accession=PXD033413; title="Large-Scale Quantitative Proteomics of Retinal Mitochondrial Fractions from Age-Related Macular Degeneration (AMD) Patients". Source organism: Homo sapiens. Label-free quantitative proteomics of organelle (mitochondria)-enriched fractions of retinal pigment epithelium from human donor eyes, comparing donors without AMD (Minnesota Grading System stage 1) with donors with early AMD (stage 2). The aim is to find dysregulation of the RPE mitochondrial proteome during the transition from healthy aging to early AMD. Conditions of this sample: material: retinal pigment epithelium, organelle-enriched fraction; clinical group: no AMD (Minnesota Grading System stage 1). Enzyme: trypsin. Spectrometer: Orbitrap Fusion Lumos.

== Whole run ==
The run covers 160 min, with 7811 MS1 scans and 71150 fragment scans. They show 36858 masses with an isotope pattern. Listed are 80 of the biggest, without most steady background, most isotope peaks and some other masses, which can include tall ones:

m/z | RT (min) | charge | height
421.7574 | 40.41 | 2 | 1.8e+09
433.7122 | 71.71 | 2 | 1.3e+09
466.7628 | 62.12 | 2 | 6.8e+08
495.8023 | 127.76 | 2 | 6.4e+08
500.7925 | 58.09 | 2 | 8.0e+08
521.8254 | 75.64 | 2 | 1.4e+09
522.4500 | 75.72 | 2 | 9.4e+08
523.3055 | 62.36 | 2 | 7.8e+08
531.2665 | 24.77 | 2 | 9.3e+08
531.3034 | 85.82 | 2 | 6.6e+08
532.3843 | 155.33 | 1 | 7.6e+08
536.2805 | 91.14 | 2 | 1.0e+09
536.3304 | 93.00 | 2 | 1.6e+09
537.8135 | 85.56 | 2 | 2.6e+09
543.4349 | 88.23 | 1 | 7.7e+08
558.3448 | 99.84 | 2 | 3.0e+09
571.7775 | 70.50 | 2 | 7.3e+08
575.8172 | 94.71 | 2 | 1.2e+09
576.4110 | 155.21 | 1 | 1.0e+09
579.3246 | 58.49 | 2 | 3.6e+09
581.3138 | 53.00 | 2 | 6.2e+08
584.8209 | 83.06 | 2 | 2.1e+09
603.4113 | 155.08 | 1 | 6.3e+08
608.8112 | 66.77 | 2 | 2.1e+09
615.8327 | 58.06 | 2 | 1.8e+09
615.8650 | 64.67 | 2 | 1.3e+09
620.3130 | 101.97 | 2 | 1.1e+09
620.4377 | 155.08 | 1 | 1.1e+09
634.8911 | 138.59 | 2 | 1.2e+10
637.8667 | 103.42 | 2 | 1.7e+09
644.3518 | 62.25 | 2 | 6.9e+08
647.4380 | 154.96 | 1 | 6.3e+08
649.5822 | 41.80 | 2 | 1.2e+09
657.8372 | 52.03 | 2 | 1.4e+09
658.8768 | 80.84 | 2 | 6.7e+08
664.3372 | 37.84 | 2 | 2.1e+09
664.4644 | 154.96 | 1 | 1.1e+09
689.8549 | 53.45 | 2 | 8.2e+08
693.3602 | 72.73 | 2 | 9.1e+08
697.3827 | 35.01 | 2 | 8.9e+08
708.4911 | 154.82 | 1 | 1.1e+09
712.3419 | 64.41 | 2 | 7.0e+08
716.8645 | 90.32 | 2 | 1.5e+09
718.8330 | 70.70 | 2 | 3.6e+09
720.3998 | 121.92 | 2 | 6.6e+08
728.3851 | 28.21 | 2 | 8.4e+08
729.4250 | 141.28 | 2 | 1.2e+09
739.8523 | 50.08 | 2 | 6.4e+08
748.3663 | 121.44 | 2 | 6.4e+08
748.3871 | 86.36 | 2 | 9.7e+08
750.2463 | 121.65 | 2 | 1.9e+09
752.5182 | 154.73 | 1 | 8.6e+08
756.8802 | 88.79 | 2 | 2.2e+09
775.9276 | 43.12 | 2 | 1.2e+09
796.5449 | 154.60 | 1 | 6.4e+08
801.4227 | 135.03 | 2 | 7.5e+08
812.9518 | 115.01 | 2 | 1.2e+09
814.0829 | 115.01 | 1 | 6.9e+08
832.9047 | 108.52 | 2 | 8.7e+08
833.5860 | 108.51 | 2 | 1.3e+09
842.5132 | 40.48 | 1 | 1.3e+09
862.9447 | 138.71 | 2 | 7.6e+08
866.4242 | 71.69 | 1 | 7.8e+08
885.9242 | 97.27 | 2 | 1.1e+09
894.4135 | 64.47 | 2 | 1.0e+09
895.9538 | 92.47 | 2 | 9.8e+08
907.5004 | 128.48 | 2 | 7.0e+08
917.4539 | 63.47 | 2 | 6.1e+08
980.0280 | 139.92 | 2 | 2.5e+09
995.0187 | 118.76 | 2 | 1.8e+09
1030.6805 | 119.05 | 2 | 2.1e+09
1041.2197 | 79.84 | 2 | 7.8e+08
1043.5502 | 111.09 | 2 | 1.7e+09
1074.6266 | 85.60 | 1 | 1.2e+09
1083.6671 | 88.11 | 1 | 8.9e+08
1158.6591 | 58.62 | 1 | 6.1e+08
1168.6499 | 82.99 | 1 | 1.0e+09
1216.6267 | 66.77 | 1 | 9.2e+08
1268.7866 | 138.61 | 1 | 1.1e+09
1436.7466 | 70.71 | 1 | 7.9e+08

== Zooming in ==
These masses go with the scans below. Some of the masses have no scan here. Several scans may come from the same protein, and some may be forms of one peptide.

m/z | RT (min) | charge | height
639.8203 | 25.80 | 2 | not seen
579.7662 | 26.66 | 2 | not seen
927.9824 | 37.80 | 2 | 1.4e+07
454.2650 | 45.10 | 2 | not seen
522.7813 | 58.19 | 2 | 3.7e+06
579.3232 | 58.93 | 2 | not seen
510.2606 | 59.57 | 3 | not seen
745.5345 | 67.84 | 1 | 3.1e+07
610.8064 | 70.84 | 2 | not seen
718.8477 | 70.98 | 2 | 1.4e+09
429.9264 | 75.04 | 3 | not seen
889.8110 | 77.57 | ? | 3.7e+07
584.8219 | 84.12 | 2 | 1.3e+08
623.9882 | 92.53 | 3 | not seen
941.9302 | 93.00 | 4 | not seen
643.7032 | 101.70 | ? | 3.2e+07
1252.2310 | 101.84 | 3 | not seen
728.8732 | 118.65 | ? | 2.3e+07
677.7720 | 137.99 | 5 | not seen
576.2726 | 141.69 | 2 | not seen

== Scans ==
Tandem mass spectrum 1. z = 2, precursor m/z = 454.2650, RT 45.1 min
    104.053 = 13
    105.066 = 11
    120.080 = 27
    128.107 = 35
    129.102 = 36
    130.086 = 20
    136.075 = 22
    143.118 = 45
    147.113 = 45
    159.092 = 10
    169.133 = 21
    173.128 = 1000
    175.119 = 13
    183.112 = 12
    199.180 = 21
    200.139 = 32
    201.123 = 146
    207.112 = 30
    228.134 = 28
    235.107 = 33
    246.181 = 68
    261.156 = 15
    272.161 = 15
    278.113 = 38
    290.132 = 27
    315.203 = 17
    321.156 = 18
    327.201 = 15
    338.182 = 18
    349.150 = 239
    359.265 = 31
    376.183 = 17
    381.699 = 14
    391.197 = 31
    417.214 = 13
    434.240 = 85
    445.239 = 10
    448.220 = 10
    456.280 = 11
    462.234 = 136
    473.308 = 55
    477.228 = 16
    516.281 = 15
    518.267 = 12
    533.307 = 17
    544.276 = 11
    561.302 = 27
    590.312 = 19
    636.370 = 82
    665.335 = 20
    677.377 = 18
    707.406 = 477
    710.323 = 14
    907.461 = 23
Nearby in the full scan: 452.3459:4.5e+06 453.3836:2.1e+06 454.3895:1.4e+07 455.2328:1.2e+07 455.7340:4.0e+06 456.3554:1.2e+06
Suggested sequence: SIAYNIVK
Match confidence: high
Peak identities:
y1 +K	147.113
y2 +V	246.181
y3 +I	359.265
y4 +N	473.308
y5 +Y	636.370
y6 +A	707.406
b2 +SI	201.123
b3 +A	272.161
y1-H2O	129.102
y1-NH3	130.086
y4-NH3	456.280
b2-H2O	183.112
b4-H2O	417.214
a2	173.128
NI-CO internal	200.139
AY-CO internal	207.112
NI internal	228.134
AY internal	235.107
YN internal	278.113
NIV internal	327.201
AYN internal	349.150
YNI internal	391.197
IAYN internal	462.234
imm Y	136.075

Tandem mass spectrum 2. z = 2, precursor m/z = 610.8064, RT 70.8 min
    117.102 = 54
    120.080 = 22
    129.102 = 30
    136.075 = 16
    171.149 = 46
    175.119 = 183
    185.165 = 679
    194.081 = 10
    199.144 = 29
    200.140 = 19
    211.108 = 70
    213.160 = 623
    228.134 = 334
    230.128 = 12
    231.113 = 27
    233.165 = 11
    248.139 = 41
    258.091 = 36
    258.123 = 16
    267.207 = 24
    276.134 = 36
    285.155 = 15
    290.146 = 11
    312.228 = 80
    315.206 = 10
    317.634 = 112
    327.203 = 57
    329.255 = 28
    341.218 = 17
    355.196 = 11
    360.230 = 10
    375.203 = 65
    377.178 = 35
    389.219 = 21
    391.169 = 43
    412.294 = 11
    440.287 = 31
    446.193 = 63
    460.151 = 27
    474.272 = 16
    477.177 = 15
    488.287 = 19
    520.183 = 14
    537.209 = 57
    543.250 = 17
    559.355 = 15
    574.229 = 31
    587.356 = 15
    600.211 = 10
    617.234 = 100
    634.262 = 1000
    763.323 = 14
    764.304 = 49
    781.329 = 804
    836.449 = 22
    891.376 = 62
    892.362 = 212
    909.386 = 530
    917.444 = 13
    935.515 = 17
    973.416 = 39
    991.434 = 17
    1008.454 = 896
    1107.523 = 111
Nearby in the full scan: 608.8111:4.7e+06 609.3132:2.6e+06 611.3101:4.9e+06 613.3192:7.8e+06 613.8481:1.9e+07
Suggested sequence: IVVQFPC[Carbamidomethyl]SDR
Match confidence: high
Peak identities:
y1 +R	175.119
y2 +D	290.146
y3 +S	377.178
y4 +C[Carbamidomethyl]	537.209
y5 +P	634.262
y5²⁺	317.634
y6 +F	781.329
y6²⁺	391.169
y7 +Q	909.386
y8 +V	1008.454
y9 +V	1107.523
b2 +IV	213.160
b3 +V	312.228
b4 +Q	440.287
b5 +F	587.356
y4-NH3	520.183
y5-NH3	617.234
y6-H2O	763.323
y6-NH3	764.304
y7-H2O	891.376
y7-NH3	892.362
y7-H2O²⁺	446.193
y8-NH3	991.434
a2	185.165
a4	412.294
VV-CO internal	171.149
VV internal	199.144
VQ-CO internal	200.140
VQ internal	228.134
QF-CO internal	248.139
PC[Carbamidomethyl] internal	258.091
QF internal	276.134
VVQ internal	327.203
VQF internal	375.203
PC[Carbamidomethyl]SD internal	460.151
VVQF internal	474.272
imm F	120.080

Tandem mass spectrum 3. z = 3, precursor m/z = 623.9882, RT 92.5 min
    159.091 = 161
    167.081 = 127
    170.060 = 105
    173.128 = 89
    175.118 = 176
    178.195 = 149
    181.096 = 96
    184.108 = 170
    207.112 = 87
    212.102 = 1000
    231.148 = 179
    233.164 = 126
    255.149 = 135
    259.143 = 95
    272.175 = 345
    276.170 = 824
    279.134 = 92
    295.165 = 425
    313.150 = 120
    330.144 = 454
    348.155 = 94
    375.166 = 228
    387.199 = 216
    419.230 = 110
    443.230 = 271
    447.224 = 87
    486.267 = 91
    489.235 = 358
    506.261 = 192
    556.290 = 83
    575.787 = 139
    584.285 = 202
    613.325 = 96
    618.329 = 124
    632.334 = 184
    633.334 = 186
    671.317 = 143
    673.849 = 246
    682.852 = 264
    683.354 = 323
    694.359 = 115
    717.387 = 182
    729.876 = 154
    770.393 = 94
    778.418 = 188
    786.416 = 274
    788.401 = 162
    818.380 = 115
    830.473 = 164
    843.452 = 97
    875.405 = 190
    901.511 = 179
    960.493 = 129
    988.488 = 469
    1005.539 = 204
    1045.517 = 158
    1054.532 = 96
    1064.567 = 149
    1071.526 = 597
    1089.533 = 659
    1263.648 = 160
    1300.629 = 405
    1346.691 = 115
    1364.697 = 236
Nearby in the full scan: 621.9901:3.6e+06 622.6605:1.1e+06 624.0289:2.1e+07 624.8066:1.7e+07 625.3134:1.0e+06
Suggested sequence: FKPSYVHSFGLTPNYI
Match confidence: medium
Peak identities:
y2 +YI	295.165
y4 +PN	506.261
b2 +FK	276.170
b10²⁺	575.787
b11 +L	1263.648
b11²⁺	632.334
b12 +T	1364.697
b12²⁺	682.852
b14²⁺ +PN	788.401
y4-NH3	489.235
b2-NH3	259.143
b4-NH3	443.230
b12-H2O	1346.691
b12-H2O²⁺	673.849
TPN internal	313.150
PSY-H2O internal	330.144
PSY internal	348.155
PNY internal	375.166
FGLT internal	419.230
PSYV internal	447.224
PSYVH internal	584.285
PSYVHS internal	671.317
b12²⁺ M+1	683.354

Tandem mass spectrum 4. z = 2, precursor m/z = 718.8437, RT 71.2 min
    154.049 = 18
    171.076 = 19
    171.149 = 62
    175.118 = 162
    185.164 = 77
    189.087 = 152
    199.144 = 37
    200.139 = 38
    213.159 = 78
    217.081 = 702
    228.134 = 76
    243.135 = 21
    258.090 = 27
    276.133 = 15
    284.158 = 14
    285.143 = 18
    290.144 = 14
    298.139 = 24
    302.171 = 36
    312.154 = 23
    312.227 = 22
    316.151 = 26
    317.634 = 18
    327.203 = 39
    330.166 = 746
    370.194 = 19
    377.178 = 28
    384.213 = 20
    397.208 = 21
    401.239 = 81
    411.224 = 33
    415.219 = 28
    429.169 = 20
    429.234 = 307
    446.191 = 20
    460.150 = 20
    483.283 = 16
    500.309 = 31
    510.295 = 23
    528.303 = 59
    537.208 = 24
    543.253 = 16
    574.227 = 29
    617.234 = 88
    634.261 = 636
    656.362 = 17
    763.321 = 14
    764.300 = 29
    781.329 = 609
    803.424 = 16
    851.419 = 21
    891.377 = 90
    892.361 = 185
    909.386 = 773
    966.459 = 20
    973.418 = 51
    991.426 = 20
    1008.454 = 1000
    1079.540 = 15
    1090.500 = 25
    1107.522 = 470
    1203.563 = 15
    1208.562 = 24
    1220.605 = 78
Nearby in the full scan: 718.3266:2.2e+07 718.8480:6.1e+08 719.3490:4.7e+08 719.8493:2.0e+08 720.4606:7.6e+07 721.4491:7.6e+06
Compared with scan 2, the neutral mass is about 216.07 Da heavier. The peaks in common include that scan's y2, y3, y4, y5, y6, y7, y8 and y9. Shifted by that mass: that scan's b2 to 429.234 (b4 here), b3 to 528.303 (b5 here), b4 to 656.362 (b6 here), b5 to 803.424 (b7 here).
Suggested sequence: SEIVVQFPC[Carbamidomethyl]SDR
Match confidence: high
Peak identities:
y1 +R	175.118
y2 +D	290.144
y3 +S	377.178
y4 +C[Carbamidomethyl]	537.208
y5 +P	634.261
y6 +F	781.329
y7 +Q	909.386
y8 +V	1008.454
y9 +V	1107.522
y10 +I	1220.605
b2 +SE	217.081
b3 +I	330.166
b4 +V	429.234
b5 +V	528.303
b6 +Q	656.362
b7 +F	803.424
y5-NH3	617.234
y6-H2O	763.321
y6-NH3	764.300
y7-H2O	891.377
y7-NH3	892.361
y7-H2O²⁺	446.191
y8-NH3	991.426
y9-NH3	1090.500
b3-H2O	312.154
b4-H2O	411.224
b5-H2O	510.295
a2	189.087
a3	302.171
a4	401.239
a5	500.309
VV-CO internal	171.149
IV-CO internal	185.164
VV internal	199.144
VQ-CO internal	200.139
IV internal	213.159
VQ internal	228.134
EI internal	243.135
PC[Carbamidomethyl] internal	258.090
QF internal	276.133
IVV internal	312.227
VVQ internal	327.203
PC[Carbamidomethyl]SD internal	460.150

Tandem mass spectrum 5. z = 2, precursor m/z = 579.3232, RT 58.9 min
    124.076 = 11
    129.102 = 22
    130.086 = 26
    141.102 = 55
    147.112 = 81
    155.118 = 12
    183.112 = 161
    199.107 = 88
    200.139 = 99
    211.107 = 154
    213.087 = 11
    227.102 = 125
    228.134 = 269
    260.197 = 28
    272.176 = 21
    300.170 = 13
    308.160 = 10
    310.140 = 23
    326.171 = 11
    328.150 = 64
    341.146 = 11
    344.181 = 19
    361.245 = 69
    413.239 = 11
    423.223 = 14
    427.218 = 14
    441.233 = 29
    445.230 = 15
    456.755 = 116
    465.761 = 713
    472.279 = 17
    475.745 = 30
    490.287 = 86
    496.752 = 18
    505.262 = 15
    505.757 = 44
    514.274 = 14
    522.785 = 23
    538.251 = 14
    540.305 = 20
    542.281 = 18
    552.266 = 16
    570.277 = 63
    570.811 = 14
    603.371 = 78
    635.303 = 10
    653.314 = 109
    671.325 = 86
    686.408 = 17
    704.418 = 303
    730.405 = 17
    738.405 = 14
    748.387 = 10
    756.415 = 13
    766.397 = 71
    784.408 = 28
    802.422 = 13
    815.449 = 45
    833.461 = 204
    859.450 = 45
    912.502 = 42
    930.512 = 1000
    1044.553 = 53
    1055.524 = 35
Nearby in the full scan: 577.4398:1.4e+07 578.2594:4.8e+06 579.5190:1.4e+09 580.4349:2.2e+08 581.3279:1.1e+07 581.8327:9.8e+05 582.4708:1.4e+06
Suggested sequence: INPETLETIK
Match confidence: high
Peak identities:
y1 +K	147.112
y2 +I	260.197
y3 +T	361.245
y4 +E	490.287
y5 +L	603.371
y6 +T	704.418
y7 +E	833.461
y8 +P	930.512
y8²⁺	465.761
y9 +N	1044.553
y9²⁺	522.785
b2 +IN	228.134
y1-H2O	129.102
y1-NH3	130.086
y4-H2O	472.279
y6-H2O	686.408
y7-H2O	815.449
y8-H2O	912.502
y8-H2O²⁺	456.755
y9-NH3²⁺	514.274
b2-NH3	211.107
b3-NH3	308.160
b5-NH3	538.251
a2	200.139
precursor-NH3²⁺	570.811
PE-CO internal	199.107
PE internal	227.102
PET-H2O internal	310.140
ETL-H2O internal	326.171
PET internal	328.150
NPE internal	341.146
ETL internal	344.181
PETL internal	441.233
TLET internal	445.230
PETLE internal	570.277
PETLET internal	671.325

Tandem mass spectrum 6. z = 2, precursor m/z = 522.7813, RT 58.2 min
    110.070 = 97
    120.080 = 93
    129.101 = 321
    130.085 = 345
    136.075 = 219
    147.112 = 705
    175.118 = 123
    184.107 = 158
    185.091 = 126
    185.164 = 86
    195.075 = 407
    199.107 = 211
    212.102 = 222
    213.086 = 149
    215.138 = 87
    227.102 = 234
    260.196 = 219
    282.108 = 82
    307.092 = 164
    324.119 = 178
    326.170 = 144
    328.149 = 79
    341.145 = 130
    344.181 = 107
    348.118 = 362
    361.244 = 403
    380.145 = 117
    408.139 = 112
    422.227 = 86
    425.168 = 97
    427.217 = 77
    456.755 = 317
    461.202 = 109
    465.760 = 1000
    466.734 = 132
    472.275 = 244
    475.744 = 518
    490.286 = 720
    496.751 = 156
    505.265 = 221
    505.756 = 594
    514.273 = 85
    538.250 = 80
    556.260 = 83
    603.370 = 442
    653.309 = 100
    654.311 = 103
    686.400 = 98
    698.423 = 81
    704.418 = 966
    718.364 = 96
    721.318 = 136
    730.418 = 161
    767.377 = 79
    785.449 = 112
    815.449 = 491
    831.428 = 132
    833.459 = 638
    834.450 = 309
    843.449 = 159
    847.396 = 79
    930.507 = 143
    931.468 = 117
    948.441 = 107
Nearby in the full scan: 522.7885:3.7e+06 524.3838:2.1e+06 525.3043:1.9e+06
Against scan 5, the neutral mass is about 113.08 Da lighter. The peaks in common include that scan's y2, y3, y4, y5, y6, y7, y8 and y8²⁺.
Suggested sequence: NPETLETIK
Match confidence: high
Peak identities:
y1 +K	147.112
y2 +I	260.196
y3 +T	361.244
y4 +E	490.286
y5 +L	603.370
y6 +T	704.418
y7 +E	833.459
y8 +P	930.507
y8²⁺	465.760
b2 +NP	212.102
b3 +E	341.145
y1-H2O	129.101
y1-NH3	130.085
y4-H2O	472.275
y6-H2O	686.400
y7-H2O	815.449
y8-H2O²⁺	456.755
b2-NH3	195.075
b3-NH3	324.119
b4-NH3	425.168
b5-NH3	538.250
a2	184.107
precursor-NH3²⁺	514.273
PE-CO internal	199.107
TL internal	215.138
PE internal	227.102
ETL-H2O internal	326.170
PET internal	328.149
ETL internal	344.181

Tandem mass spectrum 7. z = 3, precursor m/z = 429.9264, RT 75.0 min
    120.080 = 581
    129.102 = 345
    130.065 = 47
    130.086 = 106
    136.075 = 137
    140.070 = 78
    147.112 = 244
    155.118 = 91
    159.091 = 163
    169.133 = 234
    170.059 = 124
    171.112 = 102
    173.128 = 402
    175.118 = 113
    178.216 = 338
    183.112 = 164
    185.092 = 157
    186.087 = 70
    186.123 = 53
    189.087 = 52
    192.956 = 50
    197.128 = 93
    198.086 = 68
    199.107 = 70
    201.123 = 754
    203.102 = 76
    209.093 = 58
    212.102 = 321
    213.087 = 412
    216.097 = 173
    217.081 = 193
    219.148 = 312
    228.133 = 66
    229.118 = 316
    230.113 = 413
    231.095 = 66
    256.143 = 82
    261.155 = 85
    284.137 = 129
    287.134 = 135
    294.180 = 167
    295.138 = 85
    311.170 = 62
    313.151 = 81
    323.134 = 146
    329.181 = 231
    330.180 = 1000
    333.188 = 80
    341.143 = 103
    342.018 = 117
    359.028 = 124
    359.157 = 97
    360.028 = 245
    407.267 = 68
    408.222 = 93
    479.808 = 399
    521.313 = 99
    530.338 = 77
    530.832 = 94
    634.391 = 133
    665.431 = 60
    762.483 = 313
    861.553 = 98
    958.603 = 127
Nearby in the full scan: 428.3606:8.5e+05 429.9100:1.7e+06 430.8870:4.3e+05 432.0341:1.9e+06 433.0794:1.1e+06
Suggested sequence: VETPVKINLFK
Match confidence: high
Peak identities:
y1 +K	147.112
y2 +F	294.180
y3 +L	407.267
y4 +N	521.313
y4²⁺	261.155
y5 +I	634.391
y6 +K	762.483
y7 +V	861.553
y8 +P	958.603
y8²⁺	479.808
y9²⁺ +T	530.338
b2 +VE	229.118
y1-H2O	129.102
y1-NH3	130.086
a2	201.123
PVKINL internal	665.431
imm F	120.080

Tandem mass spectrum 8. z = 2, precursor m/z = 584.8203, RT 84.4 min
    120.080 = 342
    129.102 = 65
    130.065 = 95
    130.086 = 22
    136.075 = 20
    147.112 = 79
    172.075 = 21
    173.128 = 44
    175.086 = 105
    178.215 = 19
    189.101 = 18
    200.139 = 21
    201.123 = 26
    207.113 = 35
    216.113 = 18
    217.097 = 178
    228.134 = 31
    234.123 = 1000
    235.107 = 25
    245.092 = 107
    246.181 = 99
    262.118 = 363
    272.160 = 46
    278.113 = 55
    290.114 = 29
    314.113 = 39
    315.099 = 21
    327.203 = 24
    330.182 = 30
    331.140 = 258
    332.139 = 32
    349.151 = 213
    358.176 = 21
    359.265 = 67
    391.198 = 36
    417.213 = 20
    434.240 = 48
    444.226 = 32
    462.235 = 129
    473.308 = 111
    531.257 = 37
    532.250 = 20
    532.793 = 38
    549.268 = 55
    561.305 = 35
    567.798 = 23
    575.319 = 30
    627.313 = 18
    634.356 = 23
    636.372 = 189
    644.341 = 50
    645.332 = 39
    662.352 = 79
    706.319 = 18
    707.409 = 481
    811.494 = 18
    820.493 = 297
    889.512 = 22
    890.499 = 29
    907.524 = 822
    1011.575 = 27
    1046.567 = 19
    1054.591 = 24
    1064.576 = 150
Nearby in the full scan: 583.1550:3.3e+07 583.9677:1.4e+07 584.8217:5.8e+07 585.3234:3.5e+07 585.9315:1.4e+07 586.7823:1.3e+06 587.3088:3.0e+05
Relative to scan 1, this peptide measures about 261.11 Da heavier. Recurring here: scan 1's y1, y2, y3, y4, y5 and y6. Moved by the same mass: scan 1's b2 to 462.235 (b4 here).
Suggested sequence: NFSIAYNIVK
Match confidence: high
Peak identities:
y1 +K	147.112
y2 +V	246.181
y3 +I	359.265
y4 +N	473.308
y5 +Y	636.372
y6 +A	707.409
y7 +I	820.493
y8 +S	907.524
y9 +F	1054.591
b2 +NF	262.118
b3 +S	349.151
b4 +I	462.235
y1-H2O	129.102
y1-NH3	130.086
y8-H2O	889.512
y8-NH3	890.499
b2-NH3	245.092
b3-H2O	331.140
b4-H2O	444.226
a2	234.123
a4	434.240
SI-CO internal	173.128
NI-CO internal	200.139
SI internal	201.123
FS-CO internal	207.113
FS-H2O internal	217.097
NI internal	228.134
FS internal	235.107
SIA internal	272.160
YN internal	278.113
NIV internal	327.203
YNI internal	391.198
imm F	120.080
imm Y	136.075

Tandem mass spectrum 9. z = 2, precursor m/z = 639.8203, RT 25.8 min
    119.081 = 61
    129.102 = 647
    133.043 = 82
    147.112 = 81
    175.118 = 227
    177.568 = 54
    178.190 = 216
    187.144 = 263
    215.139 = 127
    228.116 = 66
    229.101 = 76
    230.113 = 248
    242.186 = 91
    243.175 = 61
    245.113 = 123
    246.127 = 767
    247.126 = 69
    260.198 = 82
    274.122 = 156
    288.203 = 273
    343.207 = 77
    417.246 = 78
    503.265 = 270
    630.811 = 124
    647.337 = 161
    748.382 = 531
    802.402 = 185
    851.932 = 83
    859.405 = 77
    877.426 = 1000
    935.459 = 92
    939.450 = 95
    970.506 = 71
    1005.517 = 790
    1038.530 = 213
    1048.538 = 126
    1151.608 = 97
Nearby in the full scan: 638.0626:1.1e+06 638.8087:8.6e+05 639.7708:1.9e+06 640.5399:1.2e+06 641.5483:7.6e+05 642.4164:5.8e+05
Suggested sequence: C[Carbamidomethyl]LKETTEEIR
Match confidence: high
Peak identities:
y1 +R	175.118
y2 +I	288.203
y3 +E	417.246
y5 +TE	647.337
y6 +T	748.382
y7 +E	877.426
y8 +K	1005.517
y8²⁺	503.265
b2 +C[Carbamidomethyl]L	274.122
a1	133.043
a2	246.127
precursor-H2O²⁺	630.811
LK internal	242.186

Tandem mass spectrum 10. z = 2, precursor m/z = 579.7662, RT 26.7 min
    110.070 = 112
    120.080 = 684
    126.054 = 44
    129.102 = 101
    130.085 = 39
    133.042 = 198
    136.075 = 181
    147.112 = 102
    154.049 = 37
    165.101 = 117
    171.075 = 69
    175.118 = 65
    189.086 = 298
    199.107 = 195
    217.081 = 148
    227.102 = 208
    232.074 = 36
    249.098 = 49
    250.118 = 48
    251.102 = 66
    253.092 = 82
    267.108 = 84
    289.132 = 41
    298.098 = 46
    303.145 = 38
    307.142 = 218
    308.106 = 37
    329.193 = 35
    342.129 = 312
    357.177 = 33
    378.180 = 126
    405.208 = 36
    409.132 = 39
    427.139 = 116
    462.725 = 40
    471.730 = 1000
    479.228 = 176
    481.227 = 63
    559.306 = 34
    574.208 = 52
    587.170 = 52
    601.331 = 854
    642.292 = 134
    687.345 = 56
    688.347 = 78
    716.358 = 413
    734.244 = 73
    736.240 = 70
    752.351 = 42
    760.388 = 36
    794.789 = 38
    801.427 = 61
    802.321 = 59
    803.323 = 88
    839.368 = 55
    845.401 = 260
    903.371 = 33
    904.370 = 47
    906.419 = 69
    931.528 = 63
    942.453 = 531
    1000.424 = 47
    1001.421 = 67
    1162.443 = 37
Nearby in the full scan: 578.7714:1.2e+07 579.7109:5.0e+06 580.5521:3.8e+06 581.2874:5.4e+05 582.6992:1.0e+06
Suggested sequence: SEPEDPVTER
Match confidence: high
Peak identities:
y1 +R	175.118
y3 +TE	405.208
y5 +PV	601.331
y6 +D	716.358
y7 +E	845.401
y8 +P	942.453
y8²⁺	471.730
b2 +SE	217.081
y8-H2O²⁺	462.725
a2	189.086
EP-CO internal	199.107
EP internal	227.102
PED internal	342.129
Probably co-isolated: FC[Carbamidomethyl]EHC[Carbamidomethyl]PTC[Carbamidomethyl]YTAC[Carbamidomethyl]K [z=3] - y1 147.112, y2 307.142, b2 308.106, y3 378.180, y4 479.228, b4 574.208, y5 642.292, b5 734.244, y6 802.321, y7 903.371, y8 1000.424

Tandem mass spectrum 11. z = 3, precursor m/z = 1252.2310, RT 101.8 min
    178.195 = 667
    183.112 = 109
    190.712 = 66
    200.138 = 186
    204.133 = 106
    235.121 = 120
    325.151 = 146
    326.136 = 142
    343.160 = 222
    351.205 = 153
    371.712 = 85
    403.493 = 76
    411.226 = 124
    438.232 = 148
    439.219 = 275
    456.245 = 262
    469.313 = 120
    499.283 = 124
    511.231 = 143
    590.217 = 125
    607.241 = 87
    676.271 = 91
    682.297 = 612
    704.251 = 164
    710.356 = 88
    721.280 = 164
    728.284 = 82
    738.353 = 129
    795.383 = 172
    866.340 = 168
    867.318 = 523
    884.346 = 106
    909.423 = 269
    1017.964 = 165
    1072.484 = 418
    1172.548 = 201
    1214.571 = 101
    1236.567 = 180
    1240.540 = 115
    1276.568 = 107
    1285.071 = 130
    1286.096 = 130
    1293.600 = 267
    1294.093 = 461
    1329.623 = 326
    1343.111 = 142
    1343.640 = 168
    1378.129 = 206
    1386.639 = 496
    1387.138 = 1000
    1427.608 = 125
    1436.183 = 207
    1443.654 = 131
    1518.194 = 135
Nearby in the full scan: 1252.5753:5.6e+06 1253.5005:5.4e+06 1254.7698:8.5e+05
Suggested sequence: QVDLC[Trioxidation]NYVSVNGATAHPHIENDGTVYNIGNC[Carbamidomethyl]FGK
Match confidence: fairly high
Peak identities:
y2 +GK	204.133
y3 +F	351.205
y4 +C[Carbamidomethyl]	511.231
y6 +GN	682.297
y7 +I	795.383
y8 +N	909.423
y9 +Y	1072.484
y12 +GTV	1329.623
y18²⁺	1017.964
y21²⁺ +TAH	1172.548
y23²⁺ +GA	1236.567
y24²⁺ +N	1293.600
y25²⁺ +V	1343.111
y26²⁺ +S	1386.639
y27²⁺ +V	1436.183
b3 +QVD	343.160
b4 +L	456.245
b5 +C[Trioxidation]	607.241
b6 +N	721.280
b7 +Y	884.346
y13-NH3	1427.608
y24-NH3²⁺	1285.071
y26-NH3²⁺	1378.129
b3-H2O	325.151
b3-NH3	326.136
b4-H2O	438.232
b4-NH3	439.219
b5-NH3	590.217
b6-NH3	704.251
b7-H2O	866.340
b7-NH3	867.318
a2	200.138
y24²⁺ M+1	1294.093
y26²⁺ M+1	1387.138

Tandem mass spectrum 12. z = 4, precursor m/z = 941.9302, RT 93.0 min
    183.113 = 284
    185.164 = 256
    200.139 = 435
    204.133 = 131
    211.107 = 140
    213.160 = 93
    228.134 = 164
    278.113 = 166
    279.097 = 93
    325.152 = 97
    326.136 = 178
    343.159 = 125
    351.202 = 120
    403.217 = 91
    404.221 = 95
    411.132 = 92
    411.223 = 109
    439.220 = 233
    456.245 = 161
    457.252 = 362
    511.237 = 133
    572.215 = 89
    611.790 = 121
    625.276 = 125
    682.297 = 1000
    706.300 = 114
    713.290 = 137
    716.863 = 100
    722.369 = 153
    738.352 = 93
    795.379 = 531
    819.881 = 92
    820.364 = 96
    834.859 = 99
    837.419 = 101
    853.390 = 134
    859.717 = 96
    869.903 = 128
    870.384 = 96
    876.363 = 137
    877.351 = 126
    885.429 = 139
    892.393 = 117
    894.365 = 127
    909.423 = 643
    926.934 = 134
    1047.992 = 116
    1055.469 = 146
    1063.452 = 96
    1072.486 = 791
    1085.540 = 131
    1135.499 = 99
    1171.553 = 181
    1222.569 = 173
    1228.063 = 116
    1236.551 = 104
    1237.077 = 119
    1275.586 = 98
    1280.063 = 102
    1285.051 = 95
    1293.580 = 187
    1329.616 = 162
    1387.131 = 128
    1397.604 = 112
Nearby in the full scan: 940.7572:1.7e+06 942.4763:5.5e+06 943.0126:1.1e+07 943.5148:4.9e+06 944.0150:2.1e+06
Relative to scan 11, the neutral mass is about 10.02 Da heavier. Shared peaks include that scan's y2, y3, y4, y6, y7, y8, y9 and y12. Moved by the same mass: that scan's b7 to 894.365.
Suggested sequence: QVDLC[Carbamidomethyl]N[Deamidated]YVSVNGATAHPHIENDGTVYNIGNC[Carbamidomethyl]FGK
Match confidence: low
Alternative assignments: QVDLC[Carbamidomethyl]NYVSVN[Deamidated]GATAHPHIENDGTVYNIGNC[Carbamidomethyl]FGK, very low
The doubt is over which residue is modified.
Peak identities (top candidate):
y2 +GK	204.133
y3 +F	351.202
y4 +C[Carbamidomethyl]	511.237
y5 +N	625.276
y6 +G	682.297
y7 +I	795.379
y8 +N	909.423
y9 +Y	1072.486
y10 +V	1171.553
y12 +GT	1329.616
b2 +QV	228.134
b3 +D	343.159
b4 +L	456.245
b7 +C[Carbamidomethyl]N[Deamidated]Y	894.365
b11	1293.580
y8-NH3	892.393
y9-NH3	1055.469
y23-NH3²⁺	1228.063
b2-NH3	211.107
b3-H2O	325.152
b3-NH3	326.136
b4-NH3	439.220
b6-H2O	713.290
b7-H2O	876.363
a2	200.139
YN internal	278.113
N[Deamidated]Y internal	279.097

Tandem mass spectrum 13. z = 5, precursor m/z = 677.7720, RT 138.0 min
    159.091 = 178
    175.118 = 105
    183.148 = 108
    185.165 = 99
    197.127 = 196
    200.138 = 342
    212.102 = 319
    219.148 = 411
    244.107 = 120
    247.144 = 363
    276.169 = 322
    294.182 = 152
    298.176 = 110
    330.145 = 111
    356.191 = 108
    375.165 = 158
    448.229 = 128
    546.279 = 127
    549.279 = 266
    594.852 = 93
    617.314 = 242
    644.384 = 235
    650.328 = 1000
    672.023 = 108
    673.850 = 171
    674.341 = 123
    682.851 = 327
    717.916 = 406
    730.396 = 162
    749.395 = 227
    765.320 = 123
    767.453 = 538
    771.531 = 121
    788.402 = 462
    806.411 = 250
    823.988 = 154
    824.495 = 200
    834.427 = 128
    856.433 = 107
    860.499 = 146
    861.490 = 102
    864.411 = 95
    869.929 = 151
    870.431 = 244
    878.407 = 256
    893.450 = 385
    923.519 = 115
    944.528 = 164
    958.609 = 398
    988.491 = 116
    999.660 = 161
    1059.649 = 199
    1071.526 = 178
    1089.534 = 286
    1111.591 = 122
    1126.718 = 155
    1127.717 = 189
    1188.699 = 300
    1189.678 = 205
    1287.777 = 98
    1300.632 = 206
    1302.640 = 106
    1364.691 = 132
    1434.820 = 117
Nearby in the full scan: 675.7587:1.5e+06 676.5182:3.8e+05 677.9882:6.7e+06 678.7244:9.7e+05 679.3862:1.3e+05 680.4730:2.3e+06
Suggested sequence: FKPSYVHSFGLTPNYIVFVETPVKINLFK
Match confidence: fairly high
Peak identities:
y2 +FK	294.182
y8	958.609
y9 +T	1059.649
y10 +E	1188.699
y10²⁺	594.852
y11 +V	1287.777
y11²⁺	644.384
y12 +F	1434.820
y12²⁺	717.916
y13²⁺ +V	767.453
y14²⁺ +I	823.988
b2 +FK	276.169
b12	1364.691
b12²⁺	682.851
b14²⁺ +PN	788.402
b15²⁺ +Y	869.929
b3-NH3	356.191
b12-H2O²⁺	673.850
b12-NH3²⁺	674.341
TPV internal	298.176
PNY internal	375.165
y14²⁺ M+1	824.495
b15²⁺ M+1	870.431

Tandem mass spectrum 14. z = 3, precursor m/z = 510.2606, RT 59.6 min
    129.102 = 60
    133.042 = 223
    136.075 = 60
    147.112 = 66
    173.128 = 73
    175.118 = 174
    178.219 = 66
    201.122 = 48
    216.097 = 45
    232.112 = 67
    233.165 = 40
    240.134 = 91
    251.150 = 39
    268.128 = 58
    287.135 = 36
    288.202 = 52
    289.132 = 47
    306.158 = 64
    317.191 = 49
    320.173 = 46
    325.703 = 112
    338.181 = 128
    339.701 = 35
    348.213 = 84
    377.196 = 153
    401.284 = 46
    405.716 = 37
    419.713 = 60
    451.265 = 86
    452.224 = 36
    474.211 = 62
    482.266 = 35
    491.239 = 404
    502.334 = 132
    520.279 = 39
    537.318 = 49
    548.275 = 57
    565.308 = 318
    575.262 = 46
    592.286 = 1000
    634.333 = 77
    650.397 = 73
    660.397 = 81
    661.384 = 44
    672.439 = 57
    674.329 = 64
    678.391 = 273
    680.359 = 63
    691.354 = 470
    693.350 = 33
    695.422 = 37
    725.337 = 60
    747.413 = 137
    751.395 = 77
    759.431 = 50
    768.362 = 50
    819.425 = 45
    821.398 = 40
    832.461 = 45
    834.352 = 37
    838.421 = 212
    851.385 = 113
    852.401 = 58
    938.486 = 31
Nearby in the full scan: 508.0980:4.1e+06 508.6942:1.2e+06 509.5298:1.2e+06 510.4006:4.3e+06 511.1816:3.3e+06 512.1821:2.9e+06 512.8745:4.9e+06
Suggested sequence: LSHLNLC[Carbamidomethyl]VTNAMR
Match confidence: high
Peak identities:
y1 +R	175.118
y2 +M	306.158
y3 +A	377.196
y4 +N	491.239
y5 +T	592.286
y6 +V	691.354
y7 +C[Carbamidomethyl]	851.385
b2 +LS	201.122
b3 +H	338.181
b4 +L	451.265
b5 +N	565.308
b6 +L	678.391
b6²⁺	339.701
b7 +C[Carbamidomethyl]	838.421
b7²⁺	419.713
y2-NH3	289.132
y4-NH3	474.211
y5-NH3	575.262
y6-NH3	674.329
y7-NH3	834.352
b3-H2O	320.173
b5-NH3	548.275
b7-NH3	821.398
a2	173.128
a6	650.397
TN internal	216.097
HL internal	251.150
TNA internal	287.135
SHLN internal	452.224
imm C(cam)	133.042

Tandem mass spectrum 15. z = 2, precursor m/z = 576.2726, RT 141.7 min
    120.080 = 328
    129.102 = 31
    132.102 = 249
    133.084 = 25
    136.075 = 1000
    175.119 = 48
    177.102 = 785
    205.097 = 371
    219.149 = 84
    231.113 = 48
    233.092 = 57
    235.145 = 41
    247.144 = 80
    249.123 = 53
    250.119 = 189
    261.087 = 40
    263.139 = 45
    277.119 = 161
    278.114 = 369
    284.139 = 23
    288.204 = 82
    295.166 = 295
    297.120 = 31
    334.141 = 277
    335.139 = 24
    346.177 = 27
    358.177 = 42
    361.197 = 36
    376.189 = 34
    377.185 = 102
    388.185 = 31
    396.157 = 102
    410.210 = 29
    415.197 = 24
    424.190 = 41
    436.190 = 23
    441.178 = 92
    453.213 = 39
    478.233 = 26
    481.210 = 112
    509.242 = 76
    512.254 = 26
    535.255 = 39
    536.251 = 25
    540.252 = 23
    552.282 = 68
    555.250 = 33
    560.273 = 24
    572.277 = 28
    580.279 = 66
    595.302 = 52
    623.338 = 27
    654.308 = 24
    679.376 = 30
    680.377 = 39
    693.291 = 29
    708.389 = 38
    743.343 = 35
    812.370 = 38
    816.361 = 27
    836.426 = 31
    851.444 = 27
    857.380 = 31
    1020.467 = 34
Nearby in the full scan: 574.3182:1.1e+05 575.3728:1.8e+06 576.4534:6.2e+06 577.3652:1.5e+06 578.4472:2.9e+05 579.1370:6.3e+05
Suggested sequence: GFEFVYNYL
Match confidence: high
Peak identities:
y1 +L	132.102
y2 +Y	295.166
y4 +YN	572.277
b2 +GF	205.097
b3 +E	334.141
b4 +F	481.210
b5 +V	580.279
b6 +Y	743.343
b7 +N	857.380
y4-NH3	555.250
a2	177.102
a4	453.213
a5	552.282
FV-CO internal	219.149
VY-CO internal	235.145
FV internal	247.144
FE-CO internal	249.123
YN-CO internal	250.119
VY internal	263.139
FE internal	277.119
YN internal	278.114
EFV-H2O internal	358.177
EFV internal	376.189
VYN internal	377.185
FVY internal	410.210
FEF internal	424.190
YNY internal	441.178
imm F	120.080
imm Y	136.075

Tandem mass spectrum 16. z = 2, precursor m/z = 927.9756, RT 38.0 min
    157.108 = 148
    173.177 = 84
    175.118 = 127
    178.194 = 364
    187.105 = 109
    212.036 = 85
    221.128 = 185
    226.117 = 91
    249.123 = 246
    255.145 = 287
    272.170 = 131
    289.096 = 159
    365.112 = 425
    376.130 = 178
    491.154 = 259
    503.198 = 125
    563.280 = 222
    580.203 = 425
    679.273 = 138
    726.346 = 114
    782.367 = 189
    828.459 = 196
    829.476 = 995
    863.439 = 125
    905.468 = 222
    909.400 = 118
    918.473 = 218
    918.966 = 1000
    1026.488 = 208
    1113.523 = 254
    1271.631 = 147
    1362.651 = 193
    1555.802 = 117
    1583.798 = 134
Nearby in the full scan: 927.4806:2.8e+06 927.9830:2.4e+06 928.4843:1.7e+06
Suggested sequence: unidentified

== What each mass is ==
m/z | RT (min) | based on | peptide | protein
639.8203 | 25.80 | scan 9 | C[Carbamidomethyl]LKETTEEIR | DHRS3
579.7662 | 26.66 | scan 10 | SEPEDPVTER | ALG1
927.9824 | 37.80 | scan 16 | unlabelled | -
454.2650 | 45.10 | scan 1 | SIAYNIVK | RPE65
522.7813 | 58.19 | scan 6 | NPETLETIK | RPE65
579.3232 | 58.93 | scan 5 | INPETLETIK | RPE65
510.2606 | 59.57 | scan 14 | LSHLNLC[Carbamidomethyl]VTNAMR | ALG1
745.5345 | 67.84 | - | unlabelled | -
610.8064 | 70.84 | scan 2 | IVVQFPC[Carbamidomethyl]SDR | RPE65
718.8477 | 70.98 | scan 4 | SEIVVQFPC[Carbamidomethyl]SDR | RPE65
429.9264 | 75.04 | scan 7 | VETPVKINLFK | RPE65
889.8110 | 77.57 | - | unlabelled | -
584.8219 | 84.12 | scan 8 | NFSIAYNIVK | RPE65
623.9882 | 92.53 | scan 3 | FKPSYVHSFGLTPNYI (uncertain) | RPE65, if the peptide is right
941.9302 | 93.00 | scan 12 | QVDLC[Carbamidomethyl]N[Deamidated]YVSVNGATAHPHIENDGTVYNIGNC[Carbamidomethyl]FGK (site uncertain) | RPE65
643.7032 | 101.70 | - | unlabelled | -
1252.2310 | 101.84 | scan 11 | QVDLC[Trioxidation]NYVSVNGATAHPHIENDGTVYNIGNC[Carbamidomethyl]FGK | RPE65
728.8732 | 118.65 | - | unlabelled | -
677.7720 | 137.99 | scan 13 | FKPSYVHSFGLTPNYIVFVETPVKINLFK | RPE65
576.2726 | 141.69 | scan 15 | GFEFVYNYL | RPE65

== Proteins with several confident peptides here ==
- Scans 1, 2, 4, 5, 6, 7, 8, 11, 12, 13 and 15: 10 peptides of Retinoid isomerohydrolase (RPE65, Q16518). These scans cover residues 155-208, 223-263 and 333-341 of its 533 residues. Scan 3 may belong here too.
- Scans 10 and 14: 2 peptides of Chitobiosyldiphosphodolichol beta-mannosyltransferase (ALG1, Q9BT22). These scans cover residues 188-200 and 248-257 of its 464 residues.